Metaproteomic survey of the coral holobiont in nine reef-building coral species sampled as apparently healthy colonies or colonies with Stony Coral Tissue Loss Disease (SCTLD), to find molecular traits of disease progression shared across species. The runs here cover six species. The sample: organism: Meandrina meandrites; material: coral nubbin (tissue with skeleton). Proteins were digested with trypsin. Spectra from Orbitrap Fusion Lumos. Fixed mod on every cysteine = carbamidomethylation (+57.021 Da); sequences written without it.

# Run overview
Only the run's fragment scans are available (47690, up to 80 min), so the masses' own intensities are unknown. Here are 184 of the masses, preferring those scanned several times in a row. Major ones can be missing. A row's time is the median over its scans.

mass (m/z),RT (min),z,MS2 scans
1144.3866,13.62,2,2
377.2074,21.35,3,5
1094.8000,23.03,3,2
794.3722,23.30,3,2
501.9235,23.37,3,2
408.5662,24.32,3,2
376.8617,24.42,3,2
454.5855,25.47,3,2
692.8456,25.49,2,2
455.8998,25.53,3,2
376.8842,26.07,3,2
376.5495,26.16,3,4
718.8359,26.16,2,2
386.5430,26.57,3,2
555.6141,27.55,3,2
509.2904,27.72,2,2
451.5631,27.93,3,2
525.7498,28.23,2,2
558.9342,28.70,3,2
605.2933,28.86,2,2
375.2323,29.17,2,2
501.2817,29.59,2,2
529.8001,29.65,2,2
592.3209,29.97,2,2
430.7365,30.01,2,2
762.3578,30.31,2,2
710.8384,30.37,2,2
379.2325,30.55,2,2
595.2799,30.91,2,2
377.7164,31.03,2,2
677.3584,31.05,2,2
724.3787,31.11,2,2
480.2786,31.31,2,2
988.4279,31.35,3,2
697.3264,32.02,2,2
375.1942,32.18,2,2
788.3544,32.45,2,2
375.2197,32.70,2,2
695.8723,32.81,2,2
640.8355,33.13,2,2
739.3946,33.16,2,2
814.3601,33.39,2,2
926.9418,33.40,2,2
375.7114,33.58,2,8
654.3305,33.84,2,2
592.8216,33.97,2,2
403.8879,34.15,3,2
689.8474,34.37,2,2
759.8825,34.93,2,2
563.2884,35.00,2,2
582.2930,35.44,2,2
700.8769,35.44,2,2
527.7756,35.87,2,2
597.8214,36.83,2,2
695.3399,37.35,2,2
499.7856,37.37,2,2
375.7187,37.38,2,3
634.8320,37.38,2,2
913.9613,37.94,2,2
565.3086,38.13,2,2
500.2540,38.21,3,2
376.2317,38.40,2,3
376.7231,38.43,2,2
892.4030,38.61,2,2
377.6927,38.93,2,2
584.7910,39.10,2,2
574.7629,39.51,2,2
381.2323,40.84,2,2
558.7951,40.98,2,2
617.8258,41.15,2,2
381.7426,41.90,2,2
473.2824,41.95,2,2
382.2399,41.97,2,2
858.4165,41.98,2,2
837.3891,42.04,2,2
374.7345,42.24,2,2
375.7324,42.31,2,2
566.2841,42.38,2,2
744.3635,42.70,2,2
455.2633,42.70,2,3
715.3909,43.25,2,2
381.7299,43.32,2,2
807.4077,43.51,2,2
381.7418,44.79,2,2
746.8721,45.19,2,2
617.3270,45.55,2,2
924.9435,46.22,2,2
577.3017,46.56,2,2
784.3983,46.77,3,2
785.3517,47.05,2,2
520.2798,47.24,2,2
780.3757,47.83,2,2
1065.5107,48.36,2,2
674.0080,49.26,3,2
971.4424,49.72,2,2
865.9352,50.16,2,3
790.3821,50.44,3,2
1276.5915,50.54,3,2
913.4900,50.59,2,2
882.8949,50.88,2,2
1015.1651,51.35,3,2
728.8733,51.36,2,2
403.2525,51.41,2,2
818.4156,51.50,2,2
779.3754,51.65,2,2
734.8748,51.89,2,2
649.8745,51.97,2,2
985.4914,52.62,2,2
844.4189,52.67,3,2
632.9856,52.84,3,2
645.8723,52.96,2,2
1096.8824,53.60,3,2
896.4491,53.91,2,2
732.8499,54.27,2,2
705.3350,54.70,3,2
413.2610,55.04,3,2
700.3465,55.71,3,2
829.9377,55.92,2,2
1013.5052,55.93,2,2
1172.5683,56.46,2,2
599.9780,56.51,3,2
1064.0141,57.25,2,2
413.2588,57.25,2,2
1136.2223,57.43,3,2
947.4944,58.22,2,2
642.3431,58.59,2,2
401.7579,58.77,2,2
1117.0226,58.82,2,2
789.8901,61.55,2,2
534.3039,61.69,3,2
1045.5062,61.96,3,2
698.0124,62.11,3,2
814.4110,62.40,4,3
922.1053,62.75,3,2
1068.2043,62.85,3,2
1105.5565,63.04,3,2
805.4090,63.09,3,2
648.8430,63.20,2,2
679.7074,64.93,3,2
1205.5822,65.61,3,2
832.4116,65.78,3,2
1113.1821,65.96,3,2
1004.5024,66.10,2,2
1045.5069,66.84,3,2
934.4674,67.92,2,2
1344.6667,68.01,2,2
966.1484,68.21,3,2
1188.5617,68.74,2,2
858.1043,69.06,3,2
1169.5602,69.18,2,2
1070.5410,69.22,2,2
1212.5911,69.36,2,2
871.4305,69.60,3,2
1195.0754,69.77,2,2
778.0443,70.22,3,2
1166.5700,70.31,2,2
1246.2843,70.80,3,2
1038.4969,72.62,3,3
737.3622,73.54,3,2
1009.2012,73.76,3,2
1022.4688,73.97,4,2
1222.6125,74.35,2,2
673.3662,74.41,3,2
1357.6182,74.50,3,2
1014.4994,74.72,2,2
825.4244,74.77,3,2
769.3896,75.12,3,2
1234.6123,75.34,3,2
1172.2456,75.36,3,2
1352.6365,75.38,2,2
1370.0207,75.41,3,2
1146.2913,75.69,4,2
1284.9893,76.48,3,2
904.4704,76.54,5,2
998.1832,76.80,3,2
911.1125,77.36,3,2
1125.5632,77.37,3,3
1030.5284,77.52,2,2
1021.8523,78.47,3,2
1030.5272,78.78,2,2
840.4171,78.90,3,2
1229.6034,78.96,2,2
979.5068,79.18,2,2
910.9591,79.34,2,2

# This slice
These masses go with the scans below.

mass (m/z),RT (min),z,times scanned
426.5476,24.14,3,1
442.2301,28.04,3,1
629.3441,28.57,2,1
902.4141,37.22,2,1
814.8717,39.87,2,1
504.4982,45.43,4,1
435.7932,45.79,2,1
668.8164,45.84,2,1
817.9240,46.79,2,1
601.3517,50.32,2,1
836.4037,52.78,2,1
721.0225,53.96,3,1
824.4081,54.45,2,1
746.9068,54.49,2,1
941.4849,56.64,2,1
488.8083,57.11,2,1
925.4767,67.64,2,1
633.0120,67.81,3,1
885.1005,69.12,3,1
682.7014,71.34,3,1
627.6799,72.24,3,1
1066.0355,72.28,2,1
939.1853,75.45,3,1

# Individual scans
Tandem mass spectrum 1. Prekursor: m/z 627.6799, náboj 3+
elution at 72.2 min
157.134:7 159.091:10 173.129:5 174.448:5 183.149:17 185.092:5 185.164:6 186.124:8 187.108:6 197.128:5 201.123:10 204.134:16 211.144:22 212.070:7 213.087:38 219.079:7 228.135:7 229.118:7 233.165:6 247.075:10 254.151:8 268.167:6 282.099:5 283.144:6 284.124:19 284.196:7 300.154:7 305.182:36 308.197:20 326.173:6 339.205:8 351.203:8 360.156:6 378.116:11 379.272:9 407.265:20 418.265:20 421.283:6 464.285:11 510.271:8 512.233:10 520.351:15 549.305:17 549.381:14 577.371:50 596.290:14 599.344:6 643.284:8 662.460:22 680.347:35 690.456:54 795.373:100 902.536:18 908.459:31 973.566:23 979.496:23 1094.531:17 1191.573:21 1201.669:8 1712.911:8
Match: LPPLVGLPDALDMMLTGK
Match probability: 98%
Explained peaks:
204.134 y2
305.182 y3
418.265 y4
549.305 y5
680.347 y6
795.373 y7
908.459 y8
979.496 y9
1094.531 y10
1191.573 y11
596.290 y11++
211.144 b2
308.197 b3
421.283 b4
520.351 b5
577.371 b6
690.456 b7
902.536 b9
973.566 b10
186.124 y2-H2O
187.108 y2-NH3
201.123 y4-NH3++
183.149 a2
662.460 a7
185.092 internal PD-CO
213.087 internal PD
219.079 internal DM-CO
229.118 internal LD
247.075 internal DM
268.167 internal GLP
284.124 internal PDA
300.154 internal DAL
326.173 internal LPD
378.116 internal DMM
407.265 internal PPLV
464.285 internal PPLVG
512.233 internal PDALD

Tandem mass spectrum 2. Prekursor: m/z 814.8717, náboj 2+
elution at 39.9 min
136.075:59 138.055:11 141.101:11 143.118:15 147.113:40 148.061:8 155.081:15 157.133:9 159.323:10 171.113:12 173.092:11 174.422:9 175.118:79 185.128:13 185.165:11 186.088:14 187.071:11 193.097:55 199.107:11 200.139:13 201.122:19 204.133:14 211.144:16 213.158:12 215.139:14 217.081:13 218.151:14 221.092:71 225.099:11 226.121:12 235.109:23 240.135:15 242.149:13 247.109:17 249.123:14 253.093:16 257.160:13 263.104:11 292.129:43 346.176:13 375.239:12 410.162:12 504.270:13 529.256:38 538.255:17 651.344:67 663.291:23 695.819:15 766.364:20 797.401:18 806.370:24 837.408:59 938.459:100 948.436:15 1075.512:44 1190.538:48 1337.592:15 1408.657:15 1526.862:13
Match: GYAFN(deam)HTADFETVR
Match probability: 99%
Explained peaks:
175.118 y1
375.239 y3
504.270 y4
651.344 y5
766.364 y6
837.408 y7
938.459 y8
1075.512 y9
538.255 y9++
1190.538 y10
1337.592 y11
1408.657 y12
221.092 b2
292.129 b3
257.160 y2-NH3
529.256 y9-H2O++
695.819 y12-H2O++
193.097 a2
806.370 p-NH3++
155.081 internal TA-H2O
173.092 internal TA
187.071 internal AD
201.122 internal TV
225.099 internal N(deam)H-CO
235.109 internal YA
253.093 internal N(deam)H
263.104 internal FN(deam)
136.075 immonium Y

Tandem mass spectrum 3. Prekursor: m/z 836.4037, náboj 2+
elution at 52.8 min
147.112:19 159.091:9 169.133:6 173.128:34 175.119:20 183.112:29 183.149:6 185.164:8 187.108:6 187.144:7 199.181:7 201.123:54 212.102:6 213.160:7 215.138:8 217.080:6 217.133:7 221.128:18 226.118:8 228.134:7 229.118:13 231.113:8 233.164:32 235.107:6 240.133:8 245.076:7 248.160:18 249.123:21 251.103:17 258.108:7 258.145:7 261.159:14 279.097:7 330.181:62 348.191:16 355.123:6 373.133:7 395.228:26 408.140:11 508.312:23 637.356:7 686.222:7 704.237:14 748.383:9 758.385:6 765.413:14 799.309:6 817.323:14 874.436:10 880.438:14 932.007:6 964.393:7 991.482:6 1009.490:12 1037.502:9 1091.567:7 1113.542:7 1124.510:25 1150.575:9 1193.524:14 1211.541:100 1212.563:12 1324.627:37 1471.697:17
Match: VTFLSDEDQELFTK
Match probability: 90%
Explained peaks:
147.112 y1
248.160 y2
395.228 y3
508.312 y4
637.356 y5
765.413 y6
880.438 y7
1009.490 y8
1124.510 y9
1211.541 y10
1324.627 y11
1471.697 y12
201.123 b2
348.191 b3
748.383 y6-NH3
1193.524 y10-H2O
183.112 b2-H2O
330.181 b3-H2O
173.128 a2
217.080 internal DE-CO
221.128 internal TF-CO
231.113 internal TF-H2O
233.164 internal FL-CO
245.076 internal DE
249.123 internal TF
258.108 internal QE
261.159 internal FL
355.123 internal EDQ-H2O
373.133 internal EDQ

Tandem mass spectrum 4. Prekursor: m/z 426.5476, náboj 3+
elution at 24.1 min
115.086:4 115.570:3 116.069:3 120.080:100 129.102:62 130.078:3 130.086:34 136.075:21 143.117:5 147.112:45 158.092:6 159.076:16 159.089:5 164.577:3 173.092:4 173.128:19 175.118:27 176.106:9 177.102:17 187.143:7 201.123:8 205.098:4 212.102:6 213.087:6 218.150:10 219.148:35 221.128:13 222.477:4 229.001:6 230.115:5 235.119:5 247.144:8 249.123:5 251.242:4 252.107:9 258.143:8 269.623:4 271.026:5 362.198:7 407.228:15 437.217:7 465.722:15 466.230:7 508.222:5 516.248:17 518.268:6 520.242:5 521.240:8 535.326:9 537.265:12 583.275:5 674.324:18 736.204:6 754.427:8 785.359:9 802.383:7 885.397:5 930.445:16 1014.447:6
Match: VFTGAQHNFEK
Match probability: 99%
Explained peaks:
147.112 y1
537.265 y4
674.324 y5
802.383 y6
437.217 y7++
930.445 y8
465.722 y8++
516.248 y9++
247.144 b2
129.102 y1-H2O
130.086 y1-NH3
258.143 y2-H2O
520.242 y4-NH3
785.359 y6-NH3
1014.447 y9-NH3
219.148 a2
159.076 internal TG
212.102 internal TGA-H2O
221.128 internal FT-CO
230.115 internal TGA
249.123 internal FT
252.107 internal HN
120.080 immonium F

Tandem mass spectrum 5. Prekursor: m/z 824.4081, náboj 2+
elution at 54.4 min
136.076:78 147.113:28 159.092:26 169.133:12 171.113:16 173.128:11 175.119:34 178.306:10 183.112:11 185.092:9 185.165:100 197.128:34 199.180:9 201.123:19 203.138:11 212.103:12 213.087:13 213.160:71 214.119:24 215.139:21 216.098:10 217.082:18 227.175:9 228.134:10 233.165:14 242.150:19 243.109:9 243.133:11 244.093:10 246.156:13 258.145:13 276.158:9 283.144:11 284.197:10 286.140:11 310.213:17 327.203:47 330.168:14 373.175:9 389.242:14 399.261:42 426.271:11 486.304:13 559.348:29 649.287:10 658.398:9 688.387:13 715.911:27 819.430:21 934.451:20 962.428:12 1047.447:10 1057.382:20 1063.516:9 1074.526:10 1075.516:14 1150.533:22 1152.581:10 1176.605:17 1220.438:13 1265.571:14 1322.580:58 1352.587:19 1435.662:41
Match: IVLGDSEDMEGLLEK
Match probability: 99%
Explained peaks:
147.113 y1
276.158 y2
389.242 y3
559.348 y5
688.387 y6
819.430 y7
934.451 y8
1063.516 y9
1150.533 y10
1265.571 y11
1322.580 y12
1435.662 y13
213.160 b2
258.145 y2-H2O
185.165 a2
284.197 internal GLL
286.140 internal LGD
373.175 internal LGDS

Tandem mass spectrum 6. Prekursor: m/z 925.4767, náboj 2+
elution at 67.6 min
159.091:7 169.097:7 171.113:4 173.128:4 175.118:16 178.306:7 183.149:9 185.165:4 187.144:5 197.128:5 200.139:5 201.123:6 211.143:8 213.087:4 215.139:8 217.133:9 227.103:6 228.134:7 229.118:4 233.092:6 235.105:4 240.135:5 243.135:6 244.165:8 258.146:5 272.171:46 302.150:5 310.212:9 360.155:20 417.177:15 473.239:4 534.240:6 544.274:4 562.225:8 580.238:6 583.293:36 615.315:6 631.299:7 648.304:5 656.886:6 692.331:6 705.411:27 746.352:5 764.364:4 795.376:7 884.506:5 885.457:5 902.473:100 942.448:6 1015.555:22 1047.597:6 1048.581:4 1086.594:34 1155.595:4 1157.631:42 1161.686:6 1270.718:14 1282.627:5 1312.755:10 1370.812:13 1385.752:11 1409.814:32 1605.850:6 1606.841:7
Match: YGPFDLAAIPIGAYEPR
Match probability: 99%
Explained peaks:
175.118 y1
272.171 y2
692.331 y6
902.473 y8
1015.555 y9
1086.594 y10
1157.631 y11
1270.718 y12
1385.752 y13
580.238 b5
764.364 b7
885.457 y8-NH3
562.225 b5-H2O
746.352 b7-H2O
171.113 internal IG
183.149 internal IP-CO
201.123 internal DL-CO
211.143 internal IP
227.103 internal EP
229.118 internal DL
235.105 internal AY
302.150 internal GPF
360.155 internal PFD
417.177 internal GPFD
473.239 internal PFDL
544.274 internal PFDLA
615.315 internal PFDLAA

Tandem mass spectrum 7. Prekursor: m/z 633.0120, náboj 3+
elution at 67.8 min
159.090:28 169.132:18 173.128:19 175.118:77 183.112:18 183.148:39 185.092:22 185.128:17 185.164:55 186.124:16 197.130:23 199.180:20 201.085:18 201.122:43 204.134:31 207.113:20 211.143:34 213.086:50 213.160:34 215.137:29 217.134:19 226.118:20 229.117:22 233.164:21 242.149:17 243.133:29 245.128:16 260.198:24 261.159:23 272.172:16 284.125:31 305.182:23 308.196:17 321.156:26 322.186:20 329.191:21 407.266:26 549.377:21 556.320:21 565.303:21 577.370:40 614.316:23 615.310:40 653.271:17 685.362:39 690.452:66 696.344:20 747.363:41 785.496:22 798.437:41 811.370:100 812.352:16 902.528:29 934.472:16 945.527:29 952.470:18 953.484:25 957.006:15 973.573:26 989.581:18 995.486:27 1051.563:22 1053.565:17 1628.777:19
Compared with scan 1, the neutral mass is about 16.00 Da heavier. The peaks in common include that scan's b2, b3, b6, b7, b9, b10, y2 and y3. Moved by the same mass: that scan's y5 to 565.303, y6 to 696.344, y7 to 811.370, y9 to 995.486.
Match: LPPLVGLPDALDMM(ox)LTGK
Match probability: 95%
Explained peaks:
204.134 y2
305.182 y3
565.303 y5
696.344 y6
811.370 y7
995.486 y9
211.143 b2
308.196 b3
577.370 b6
690.452 b7
902.528 b9
973.573 b10
186.124 y2-H2O
201.122 y4-NH3++
183.148 a2
549.377 a6
284.125 internal PDA
407.266 internal PPLV

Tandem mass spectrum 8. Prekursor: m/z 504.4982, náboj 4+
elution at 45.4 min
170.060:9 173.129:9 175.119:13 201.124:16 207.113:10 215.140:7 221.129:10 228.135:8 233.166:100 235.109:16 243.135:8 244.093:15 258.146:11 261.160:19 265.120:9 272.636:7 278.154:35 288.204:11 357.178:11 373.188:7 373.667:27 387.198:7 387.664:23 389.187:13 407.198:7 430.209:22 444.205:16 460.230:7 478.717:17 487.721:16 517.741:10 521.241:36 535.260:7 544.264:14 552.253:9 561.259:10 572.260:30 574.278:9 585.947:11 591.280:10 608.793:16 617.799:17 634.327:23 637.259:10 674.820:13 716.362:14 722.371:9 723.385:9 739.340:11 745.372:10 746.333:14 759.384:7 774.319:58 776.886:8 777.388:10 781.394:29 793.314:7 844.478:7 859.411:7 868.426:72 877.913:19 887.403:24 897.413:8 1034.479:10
Match: FISDYRDHISFINEMK
Match probability: 99%
Explained peaks:
278.154 y2
407.198 y3
521.241 y4
634.327 y5
781.394 y6
868.426 y7
776.886 y12++
877.913 y14++
261.160 b2
897.413 b7
1034.479 b8
517.741 b8++
574.278 b9++
617.799 b10++
389.187 y3-H2O
608.793 b10-H2O++
233.166 a2
173.129 internal IS-CO
201.124 internal IS
207.113 internal SF-CO
228.135 internal IN
235.109 internal SF
244.093 internal NE
357.178 internal INE
572.260 internal YRDH
777.388 y12++ isotope

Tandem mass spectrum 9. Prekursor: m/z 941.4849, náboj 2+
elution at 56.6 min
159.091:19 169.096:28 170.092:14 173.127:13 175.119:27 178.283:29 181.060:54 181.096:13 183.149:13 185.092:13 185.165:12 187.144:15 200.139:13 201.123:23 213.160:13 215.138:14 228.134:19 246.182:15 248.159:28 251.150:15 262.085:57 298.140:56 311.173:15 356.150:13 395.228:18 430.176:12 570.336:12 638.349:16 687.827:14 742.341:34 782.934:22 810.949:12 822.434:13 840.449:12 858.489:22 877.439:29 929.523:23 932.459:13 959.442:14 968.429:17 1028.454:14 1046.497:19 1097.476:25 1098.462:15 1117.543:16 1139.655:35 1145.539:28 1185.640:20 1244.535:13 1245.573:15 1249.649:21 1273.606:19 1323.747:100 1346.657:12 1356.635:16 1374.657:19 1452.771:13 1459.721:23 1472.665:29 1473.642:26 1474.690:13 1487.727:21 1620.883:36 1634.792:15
Match: SDDLGRDLSSVQTLFTK
Match probability: 85%
Alternative assignments: something unlisted (15%)
Explained peaks:
248.159 y2
395.228 y3
782.934 y14++
840.449 y15++
959.442 b9
1145.539 b11
1273.606 b12
1374.657 b13
687.827 b13++
1487.727 b14
1634.792 b15
1028.454 b10-H2O
1356.635 b13-H2O
1117.543 a11
1346.657 a13

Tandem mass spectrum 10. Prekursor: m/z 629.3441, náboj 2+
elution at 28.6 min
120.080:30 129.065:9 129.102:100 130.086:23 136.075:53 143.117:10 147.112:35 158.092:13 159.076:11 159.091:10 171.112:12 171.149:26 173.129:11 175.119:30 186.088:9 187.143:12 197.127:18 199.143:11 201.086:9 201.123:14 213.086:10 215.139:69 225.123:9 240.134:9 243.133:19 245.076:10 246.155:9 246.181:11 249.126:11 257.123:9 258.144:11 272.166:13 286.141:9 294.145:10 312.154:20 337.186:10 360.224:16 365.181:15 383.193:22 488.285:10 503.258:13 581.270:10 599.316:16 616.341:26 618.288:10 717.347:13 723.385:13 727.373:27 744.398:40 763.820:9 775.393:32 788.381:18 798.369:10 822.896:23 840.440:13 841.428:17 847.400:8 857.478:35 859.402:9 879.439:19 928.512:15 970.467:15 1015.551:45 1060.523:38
Match: ELSALQQQNVK
Match probability: 99%
Explained peaks:
147.112 y1
246.181 y2
360.224 y3
488.285 y4
616.341 y5
744.398 y6
857.478 y7
928.512 y8
1015.551 y9
243.133 b2
129.102 y1-H2O
130.086 y1-NH3
599.316 y5-NH3
727.373 y6-NH3
225.123 b2-H2O
312.154 b3-H2O
383.193 b4-H2O
215.139 a2

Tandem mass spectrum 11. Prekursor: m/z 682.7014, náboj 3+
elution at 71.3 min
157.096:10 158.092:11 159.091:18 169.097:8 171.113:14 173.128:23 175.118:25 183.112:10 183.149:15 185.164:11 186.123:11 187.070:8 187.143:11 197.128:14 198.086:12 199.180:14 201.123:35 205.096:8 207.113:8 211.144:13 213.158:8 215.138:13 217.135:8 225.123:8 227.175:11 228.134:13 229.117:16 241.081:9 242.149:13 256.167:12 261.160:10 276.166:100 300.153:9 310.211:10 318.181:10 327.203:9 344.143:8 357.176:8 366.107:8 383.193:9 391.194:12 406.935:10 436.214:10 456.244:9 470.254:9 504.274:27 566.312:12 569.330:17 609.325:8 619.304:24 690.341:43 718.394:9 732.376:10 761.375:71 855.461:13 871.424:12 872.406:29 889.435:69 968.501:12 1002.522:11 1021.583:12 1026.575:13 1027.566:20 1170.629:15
Match: VGVAELLFNTIQAADIDTR
Match probability: 99%
Explained peaks:
175.118 y1
276.166 y2
391.194 y3
504.274 y4
619.304 y5
690.341 y6
761.375 y7
889.435 y8
1002.522 y9
157.096 b2
256.167 b3
327.203 b4
456.244 b5
569.330 b6
158.092 y1-NH3
871.424 y8-H2O
872.406 y8-NH3
436.214 y8-H2O++
1026.575 b10-H2O
171.113 internal VA
187.070 internal AD
187.143 internal TI-CO
197.128 internal TI-H2O
199.180 internal LL-CO
201.123 internal DI-CO
215.138 internal TI
227.175 internal LL
228.134 internal GVA
229.117 internal DI
242.149 internal IQ
261.160 internal LF
300.153 internal VAE
344.143 internal DID
357.176 internal GVAE

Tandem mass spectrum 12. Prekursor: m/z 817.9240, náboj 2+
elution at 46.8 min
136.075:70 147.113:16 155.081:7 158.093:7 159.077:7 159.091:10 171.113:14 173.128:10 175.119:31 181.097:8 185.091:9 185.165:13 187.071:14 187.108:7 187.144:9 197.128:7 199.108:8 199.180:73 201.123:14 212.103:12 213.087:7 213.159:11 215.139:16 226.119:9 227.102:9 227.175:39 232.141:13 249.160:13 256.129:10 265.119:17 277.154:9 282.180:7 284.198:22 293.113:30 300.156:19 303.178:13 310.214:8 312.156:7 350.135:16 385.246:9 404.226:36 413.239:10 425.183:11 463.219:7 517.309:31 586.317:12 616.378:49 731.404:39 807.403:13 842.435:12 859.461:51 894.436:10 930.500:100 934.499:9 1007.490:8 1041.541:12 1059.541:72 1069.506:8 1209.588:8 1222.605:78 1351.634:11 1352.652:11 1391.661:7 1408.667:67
Match: LLGEYEAQDVITAGR
Match probability: 99%
Explained peaks:
175.119 y1
232.141 y2
303.178 y3
404.226 y4
517.309 y5
616.378 y6
731.404 y7
859.461 y8
930.500 y9
1059.541 y10
1222.605 y11
1408.667 y13
227.175 b2
284.198 b3
413.239 b4
158.093 y1-NH3
842.435 y8-NH3
1041.541 y10-H2O
199.180 a2
385.246 a4
159.077 internal GE-CO
171.113 internal LG
185.165 internal VI-CO
187.071 internal GE
187.144 internal IT-CO
197.128 internal IT-H2O
213.159 internal VI
215.139 internal IT
265.119 internal EY-CO
293.113 internal EY
300.156 internal LGE
350.135 internal GEY
463.219 internal LGEY
136.075 immonium Y

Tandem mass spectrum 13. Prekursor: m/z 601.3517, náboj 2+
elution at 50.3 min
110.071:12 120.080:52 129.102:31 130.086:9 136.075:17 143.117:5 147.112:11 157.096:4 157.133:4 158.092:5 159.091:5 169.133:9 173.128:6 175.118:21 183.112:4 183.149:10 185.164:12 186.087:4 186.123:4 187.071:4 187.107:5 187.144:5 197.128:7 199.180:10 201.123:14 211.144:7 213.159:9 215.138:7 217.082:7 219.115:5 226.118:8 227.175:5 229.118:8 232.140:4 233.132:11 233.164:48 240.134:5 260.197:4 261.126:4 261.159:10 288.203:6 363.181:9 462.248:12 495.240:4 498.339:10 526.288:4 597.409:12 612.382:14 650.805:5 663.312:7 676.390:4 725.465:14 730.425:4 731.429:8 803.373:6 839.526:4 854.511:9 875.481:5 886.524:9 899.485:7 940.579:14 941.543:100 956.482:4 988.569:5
Match: no peptide assigned

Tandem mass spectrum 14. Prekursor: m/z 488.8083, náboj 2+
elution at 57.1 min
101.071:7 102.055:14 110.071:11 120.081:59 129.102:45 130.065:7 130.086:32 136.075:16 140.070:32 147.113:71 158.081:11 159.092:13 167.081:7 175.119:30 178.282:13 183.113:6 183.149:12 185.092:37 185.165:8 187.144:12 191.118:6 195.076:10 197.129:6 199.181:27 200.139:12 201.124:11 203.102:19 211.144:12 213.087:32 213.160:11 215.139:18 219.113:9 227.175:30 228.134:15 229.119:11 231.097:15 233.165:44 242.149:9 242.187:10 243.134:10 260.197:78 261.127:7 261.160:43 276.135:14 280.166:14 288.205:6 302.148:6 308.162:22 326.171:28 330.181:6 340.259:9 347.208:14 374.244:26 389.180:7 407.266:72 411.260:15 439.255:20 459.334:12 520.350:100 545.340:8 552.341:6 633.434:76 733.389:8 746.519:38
Match: ETLLLFLK
Match probability: 98%
Explained peaks:
147.113 y1
260.197 y2
407.266 y3
520.350 y4
633.434 y5
746.519 y6
231.097 b2
129.102 y1-H2O
130.086 y1-NH3
242.187 y2-H2O
213.087 b2-H2O
326.171 b3-H2O
439.255 b4-H2O
552.341 b5-H2O
102.055 a1
203.102 a2
187.144 internal TL-CO
197.129 internal TL-H2O
199.181 internal LL-CO
215.139 internal TL
227.175 internal LL
233.165 internal LF-CO
261.160 internal LF
340.259 internal LLL
374.244 internal LLF
120.081 immonium F

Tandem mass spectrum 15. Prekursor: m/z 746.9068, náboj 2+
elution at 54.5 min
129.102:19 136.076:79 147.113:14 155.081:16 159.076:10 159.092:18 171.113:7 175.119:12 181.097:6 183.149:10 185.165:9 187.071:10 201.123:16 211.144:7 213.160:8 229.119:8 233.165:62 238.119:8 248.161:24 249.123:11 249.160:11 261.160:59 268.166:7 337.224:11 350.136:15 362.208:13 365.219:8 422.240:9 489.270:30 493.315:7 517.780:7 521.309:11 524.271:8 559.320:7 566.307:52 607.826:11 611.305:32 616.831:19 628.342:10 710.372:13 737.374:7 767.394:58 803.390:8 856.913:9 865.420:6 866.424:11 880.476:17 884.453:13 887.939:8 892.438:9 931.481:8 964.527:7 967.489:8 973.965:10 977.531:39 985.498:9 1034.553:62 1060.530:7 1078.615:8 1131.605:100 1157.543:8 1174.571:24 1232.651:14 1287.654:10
Match: LFTPGPLGVSFETK
Match probability: 99%
Explained peaks:
147.113 y1
248.161 y2
524.271 y4
611.305 y5
710.372 y6
767.394 y7
880.476 y8
977.531 y9
489.270 y9++
1034.553 y10
517.780 y10++
1131.605 y11
566.307 y11++
1232.651 y12
616.831 y12++
261.160 b2
362.208 b3
129.102 y1-H2O
607.826 y12-H2O++
233.165 a2
155.081 internal PG
171.113 internal LG
183.149 internal PL-CO
211.144 internal PL
249.123 internal FT
268.166 internal GPL
365.219 internal PGPL
422.240 internal PGPLG
521.309 internal PGPLGV

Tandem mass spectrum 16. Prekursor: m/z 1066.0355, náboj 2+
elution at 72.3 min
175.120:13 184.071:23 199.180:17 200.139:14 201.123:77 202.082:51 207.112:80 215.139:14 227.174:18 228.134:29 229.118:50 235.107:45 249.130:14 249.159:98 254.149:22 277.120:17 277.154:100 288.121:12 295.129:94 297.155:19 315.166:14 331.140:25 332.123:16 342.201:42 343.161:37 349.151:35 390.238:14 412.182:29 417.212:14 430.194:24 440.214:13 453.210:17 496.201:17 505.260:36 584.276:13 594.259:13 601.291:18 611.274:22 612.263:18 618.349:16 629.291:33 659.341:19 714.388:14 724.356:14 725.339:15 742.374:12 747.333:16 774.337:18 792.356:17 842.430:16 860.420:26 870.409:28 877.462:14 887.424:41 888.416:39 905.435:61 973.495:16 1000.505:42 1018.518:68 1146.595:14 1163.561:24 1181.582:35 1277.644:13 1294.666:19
Match: LYLGTEGGNIYLLDINSFE
Match probability: 90%
Explained peaks:
295.129 y2
496.201 y4
277.154 b2
390.238 b3
905.435 b9
1018.518 b10
1181.582 b11
1294.666 b12
277.120 y2-H2O
659.341 b6-H2O
887.424 b9-H2O
888.416 b9-NH3
1000.505 b10-H2O
1163.561 b11-H2O
1277.644 b12-NH3
249.159 a2
297.155 internal INS-H2O
315.166 internal INS
331.140 internal NSF-H2O
342.201 internal LLD
343.161 internal DIN
349.151 internal NSF
430.194 internal DINS

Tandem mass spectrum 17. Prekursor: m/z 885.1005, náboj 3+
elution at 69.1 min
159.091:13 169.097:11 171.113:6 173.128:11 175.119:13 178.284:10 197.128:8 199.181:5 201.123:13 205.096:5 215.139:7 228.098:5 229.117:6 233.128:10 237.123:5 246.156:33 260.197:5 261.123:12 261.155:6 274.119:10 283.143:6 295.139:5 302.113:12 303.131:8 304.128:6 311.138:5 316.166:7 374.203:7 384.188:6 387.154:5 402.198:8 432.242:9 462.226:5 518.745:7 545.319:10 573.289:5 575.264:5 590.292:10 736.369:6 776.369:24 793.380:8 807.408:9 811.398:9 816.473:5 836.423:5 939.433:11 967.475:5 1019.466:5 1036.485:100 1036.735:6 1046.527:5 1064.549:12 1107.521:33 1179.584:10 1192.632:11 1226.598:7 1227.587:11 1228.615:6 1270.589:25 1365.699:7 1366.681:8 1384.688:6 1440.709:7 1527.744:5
Match: SSAGVYFVPAFSGLYAPYWQTDAR
Match probability: 99%
Explained peaks:
175.119 y1
246.156 y2
462.226 y4
590.292 y5
776.369 y6
939.433 y7
1036.485 y8
518.745 y8++
1107.521 y9
303.131 b4
402.198 b5
811.398 b8
1019.466 y8-NH3
228.098 b3-H2O
384.188 b5-H2O
793.380 b8-H2O
374.203 a5
169.097 internal PA
171.113 internal GL
197.128 internal VP
233.128 internal PY-CO
261.123 internal PY
283.143 internal YF-CO
311.138 internal YF
316.166 internal PAF
575.264 internal PYWQ
159.091 immonium W

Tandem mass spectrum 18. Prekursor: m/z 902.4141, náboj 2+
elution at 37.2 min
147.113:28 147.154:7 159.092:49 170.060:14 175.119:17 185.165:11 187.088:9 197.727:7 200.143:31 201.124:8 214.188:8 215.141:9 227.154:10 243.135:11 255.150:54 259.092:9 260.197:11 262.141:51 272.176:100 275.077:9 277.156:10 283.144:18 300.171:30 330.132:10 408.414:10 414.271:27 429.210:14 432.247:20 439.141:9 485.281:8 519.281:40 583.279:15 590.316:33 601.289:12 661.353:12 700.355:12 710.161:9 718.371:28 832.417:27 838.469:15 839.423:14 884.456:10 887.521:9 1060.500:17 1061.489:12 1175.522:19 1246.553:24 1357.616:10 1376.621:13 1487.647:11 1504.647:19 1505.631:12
Match: WLEEADNNNGAASGIDK
Match probability: 99%
Explained peaks:
147.113 y1
262.141 y2
432.247 y4
519.281 y5
590.316 y6
661.353 y7
718.371 y8
832.417 y9
1060.500 y11
1175.522 y12
1246.553 y13
1504.647 y15
300.171 b2
429.210 b3
700.355 y8-H2O
1357.616 y14-H2O
1487.647 y15-NH3
272.176 a2
215.141 internal LE-CO
243.135 internal LE
259.092 internal EE
330.132 internal EEA
159.092 immonium W

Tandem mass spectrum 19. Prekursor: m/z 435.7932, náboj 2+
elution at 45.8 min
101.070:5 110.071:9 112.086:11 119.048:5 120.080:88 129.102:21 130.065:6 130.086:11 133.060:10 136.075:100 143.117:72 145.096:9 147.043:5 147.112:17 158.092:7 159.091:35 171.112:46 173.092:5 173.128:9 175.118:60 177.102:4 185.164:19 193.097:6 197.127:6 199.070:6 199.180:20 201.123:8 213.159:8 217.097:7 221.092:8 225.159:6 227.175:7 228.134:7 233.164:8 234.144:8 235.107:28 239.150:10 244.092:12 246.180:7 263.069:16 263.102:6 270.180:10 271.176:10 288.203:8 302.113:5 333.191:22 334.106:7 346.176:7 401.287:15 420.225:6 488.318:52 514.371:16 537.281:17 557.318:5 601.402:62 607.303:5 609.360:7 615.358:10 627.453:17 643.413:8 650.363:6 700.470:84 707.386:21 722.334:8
Match: AVVLSLLR
Match probability: 95%
Explained peaks:
175.118 y1
288.203 y2
401.287 y3
488.318 y4
601.402 y5
700.470 y6
171.112 b2
270.180 b3
158.092 y1-NH3
271.176 y2-NH3
143.117 a2
112.086 immonium R-NH3

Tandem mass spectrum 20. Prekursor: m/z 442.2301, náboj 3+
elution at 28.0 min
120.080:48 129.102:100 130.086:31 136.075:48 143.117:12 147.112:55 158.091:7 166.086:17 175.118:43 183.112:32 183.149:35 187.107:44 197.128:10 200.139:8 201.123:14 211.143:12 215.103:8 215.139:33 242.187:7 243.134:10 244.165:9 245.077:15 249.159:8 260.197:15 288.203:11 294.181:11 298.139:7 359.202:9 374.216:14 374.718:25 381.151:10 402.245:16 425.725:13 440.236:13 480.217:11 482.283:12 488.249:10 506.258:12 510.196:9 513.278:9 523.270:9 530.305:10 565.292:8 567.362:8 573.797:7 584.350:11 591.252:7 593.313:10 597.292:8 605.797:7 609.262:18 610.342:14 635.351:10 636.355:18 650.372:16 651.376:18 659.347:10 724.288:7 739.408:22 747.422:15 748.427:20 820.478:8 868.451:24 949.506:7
Match: LEDVEGDHAVIK
Match probability: 99%
Explained peaks:
147.112 y1
260.197 y2
567.362 y5
739.408 y7
868.451 y8
243.134 b2
129.102 y1-H2O
130.086 y1-NH3
242.187 y2-H2O
425.725 y8-H2O++
949.506 y9-H2O
597.292 y11-H2O++
215.139 a2
381.151 internal GDHA

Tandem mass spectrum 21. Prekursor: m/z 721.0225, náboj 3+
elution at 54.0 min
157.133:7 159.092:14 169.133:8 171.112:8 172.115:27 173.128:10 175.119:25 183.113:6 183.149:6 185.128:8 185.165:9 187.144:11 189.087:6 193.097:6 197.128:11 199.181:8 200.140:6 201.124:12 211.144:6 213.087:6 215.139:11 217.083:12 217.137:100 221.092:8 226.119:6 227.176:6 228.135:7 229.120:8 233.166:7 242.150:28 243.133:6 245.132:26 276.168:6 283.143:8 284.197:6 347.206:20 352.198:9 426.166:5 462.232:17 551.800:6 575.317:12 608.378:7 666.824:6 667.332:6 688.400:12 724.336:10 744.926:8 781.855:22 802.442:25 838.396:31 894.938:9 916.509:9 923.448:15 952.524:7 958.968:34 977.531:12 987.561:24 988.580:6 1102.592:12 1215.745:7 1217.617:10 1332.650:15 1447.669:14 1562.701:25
Match: MIAGLLDDDDDGKNLLDATR
Match probability: 99%
Explained peaks:
175.119 y1
276.168 y2
347.206 y3
462.232 y4
575.317 y5
688.400 y6
802.442 y7
987.561 y9
1102.592 y10
551.800 y10++
1217.617 y11
1332.650 y12
666.824 y12++
1447.669 y13
724.336 y13++
1562.701 y14
781.855 y14++
838.396 y15++
894.938 y16++
923.448 y17++
958.968 y18++
245.132 b2
217.137 a2
157.133 internal IA-CO
171.112 internal GL
185.128 internal IA
199.181 internal LL-CO
200.140 internal NL-CO
201.124 internal LD-CO
227.176 internal LL
228.135 internal NL
229.120 internal LD
242.150 internal IAG
284.197 internal GLL
667.332 y12++ isotope

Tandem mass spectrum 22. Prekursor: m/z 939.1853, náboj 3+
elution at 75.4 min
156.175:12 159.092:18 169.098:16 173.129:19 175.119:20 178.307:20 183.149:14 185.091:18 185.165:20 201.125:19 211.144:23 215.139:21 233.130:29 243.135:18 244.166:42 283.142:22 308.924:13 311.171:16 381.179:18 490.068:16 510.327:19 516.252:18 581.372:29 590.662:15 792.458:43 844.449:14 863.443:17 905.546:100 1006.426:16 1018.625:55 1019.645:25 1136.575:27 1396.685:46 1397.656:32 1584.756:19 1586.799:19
Match: unknown

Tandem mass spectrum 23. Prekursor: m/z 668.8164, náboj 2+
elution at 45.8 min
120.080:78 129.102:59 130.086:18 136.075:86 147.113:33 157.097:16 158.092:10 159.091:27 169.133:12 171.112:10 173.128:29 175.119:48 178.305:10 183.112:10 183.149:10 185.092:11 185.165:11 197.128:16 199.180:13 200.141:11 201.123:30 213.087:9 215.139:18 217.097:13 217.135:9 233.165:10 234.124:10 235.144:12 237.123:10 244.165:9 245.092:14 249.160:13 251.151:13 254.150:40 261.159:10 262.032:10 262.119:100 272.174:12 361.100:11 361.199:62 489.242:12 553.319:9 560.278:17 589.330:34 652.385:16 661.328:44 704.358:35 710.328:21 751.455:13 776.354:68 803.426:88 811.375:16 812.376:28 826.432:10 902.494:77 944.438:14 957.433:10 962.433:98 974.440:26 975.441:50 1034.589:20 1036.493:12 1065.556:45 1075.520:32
Match: FNIWDTAGQER
Match probability: 99%
Explained peaks:
175.119 y1
489.242 y4
560.278 y5
661.328 y6
776.354 y7
962.433 y8
1075.520 y9
262.119 b2
158.092 y1-NH3
245.092 b2-NH3
234.124 a2
120.080 immonium F
159.091 immonium W

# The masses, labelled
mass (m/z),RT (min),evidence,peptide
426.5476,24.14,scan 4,VFTGAQHNFEK
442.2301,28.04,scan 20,LEDVEGDHAVIK
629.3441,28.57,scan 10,ELSALQQQNVK
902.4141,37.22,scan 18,WLEEADNNNGAASGIDK
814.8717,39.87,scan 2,GYAFN(deam)HTADFETVR
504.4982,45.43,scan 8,FISDYRDHISFINEMK
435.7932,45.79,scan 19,AVVLSLLR
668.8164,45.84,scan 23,FNIWDTAGQER
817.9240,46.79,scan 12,LLGEYEAQDVITAGR
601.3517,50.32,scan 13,unknown
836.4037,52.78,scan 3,VTFLSDEDQELFTK
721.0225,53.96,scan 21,MIAGLLDDDDDGKNLLDATR
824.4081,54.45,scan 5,IVLGDSEDMEGLLEK
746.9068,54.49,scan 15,LFTPGPLGVSFETK
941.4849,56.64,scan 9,SDDLGRDLSSVQTLFTK
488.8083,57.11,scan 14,ETLLLFLK
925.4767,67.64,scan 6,YGPFDLAAIPIGAYEPR
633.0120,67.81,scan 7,LPPLVGLPDALDMM(ox)LTGK
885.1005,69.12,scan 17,SSAGVYFVPAFSGLYAPYWQTDAR
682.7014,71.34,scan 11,VGVAELLFNTIQAADIDTR
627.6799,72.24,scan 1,LPPLVGLPDALDMMLTGK
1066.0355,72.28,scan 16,LYLGTEGGNIYLLDINSFE
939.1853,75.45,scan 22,unknown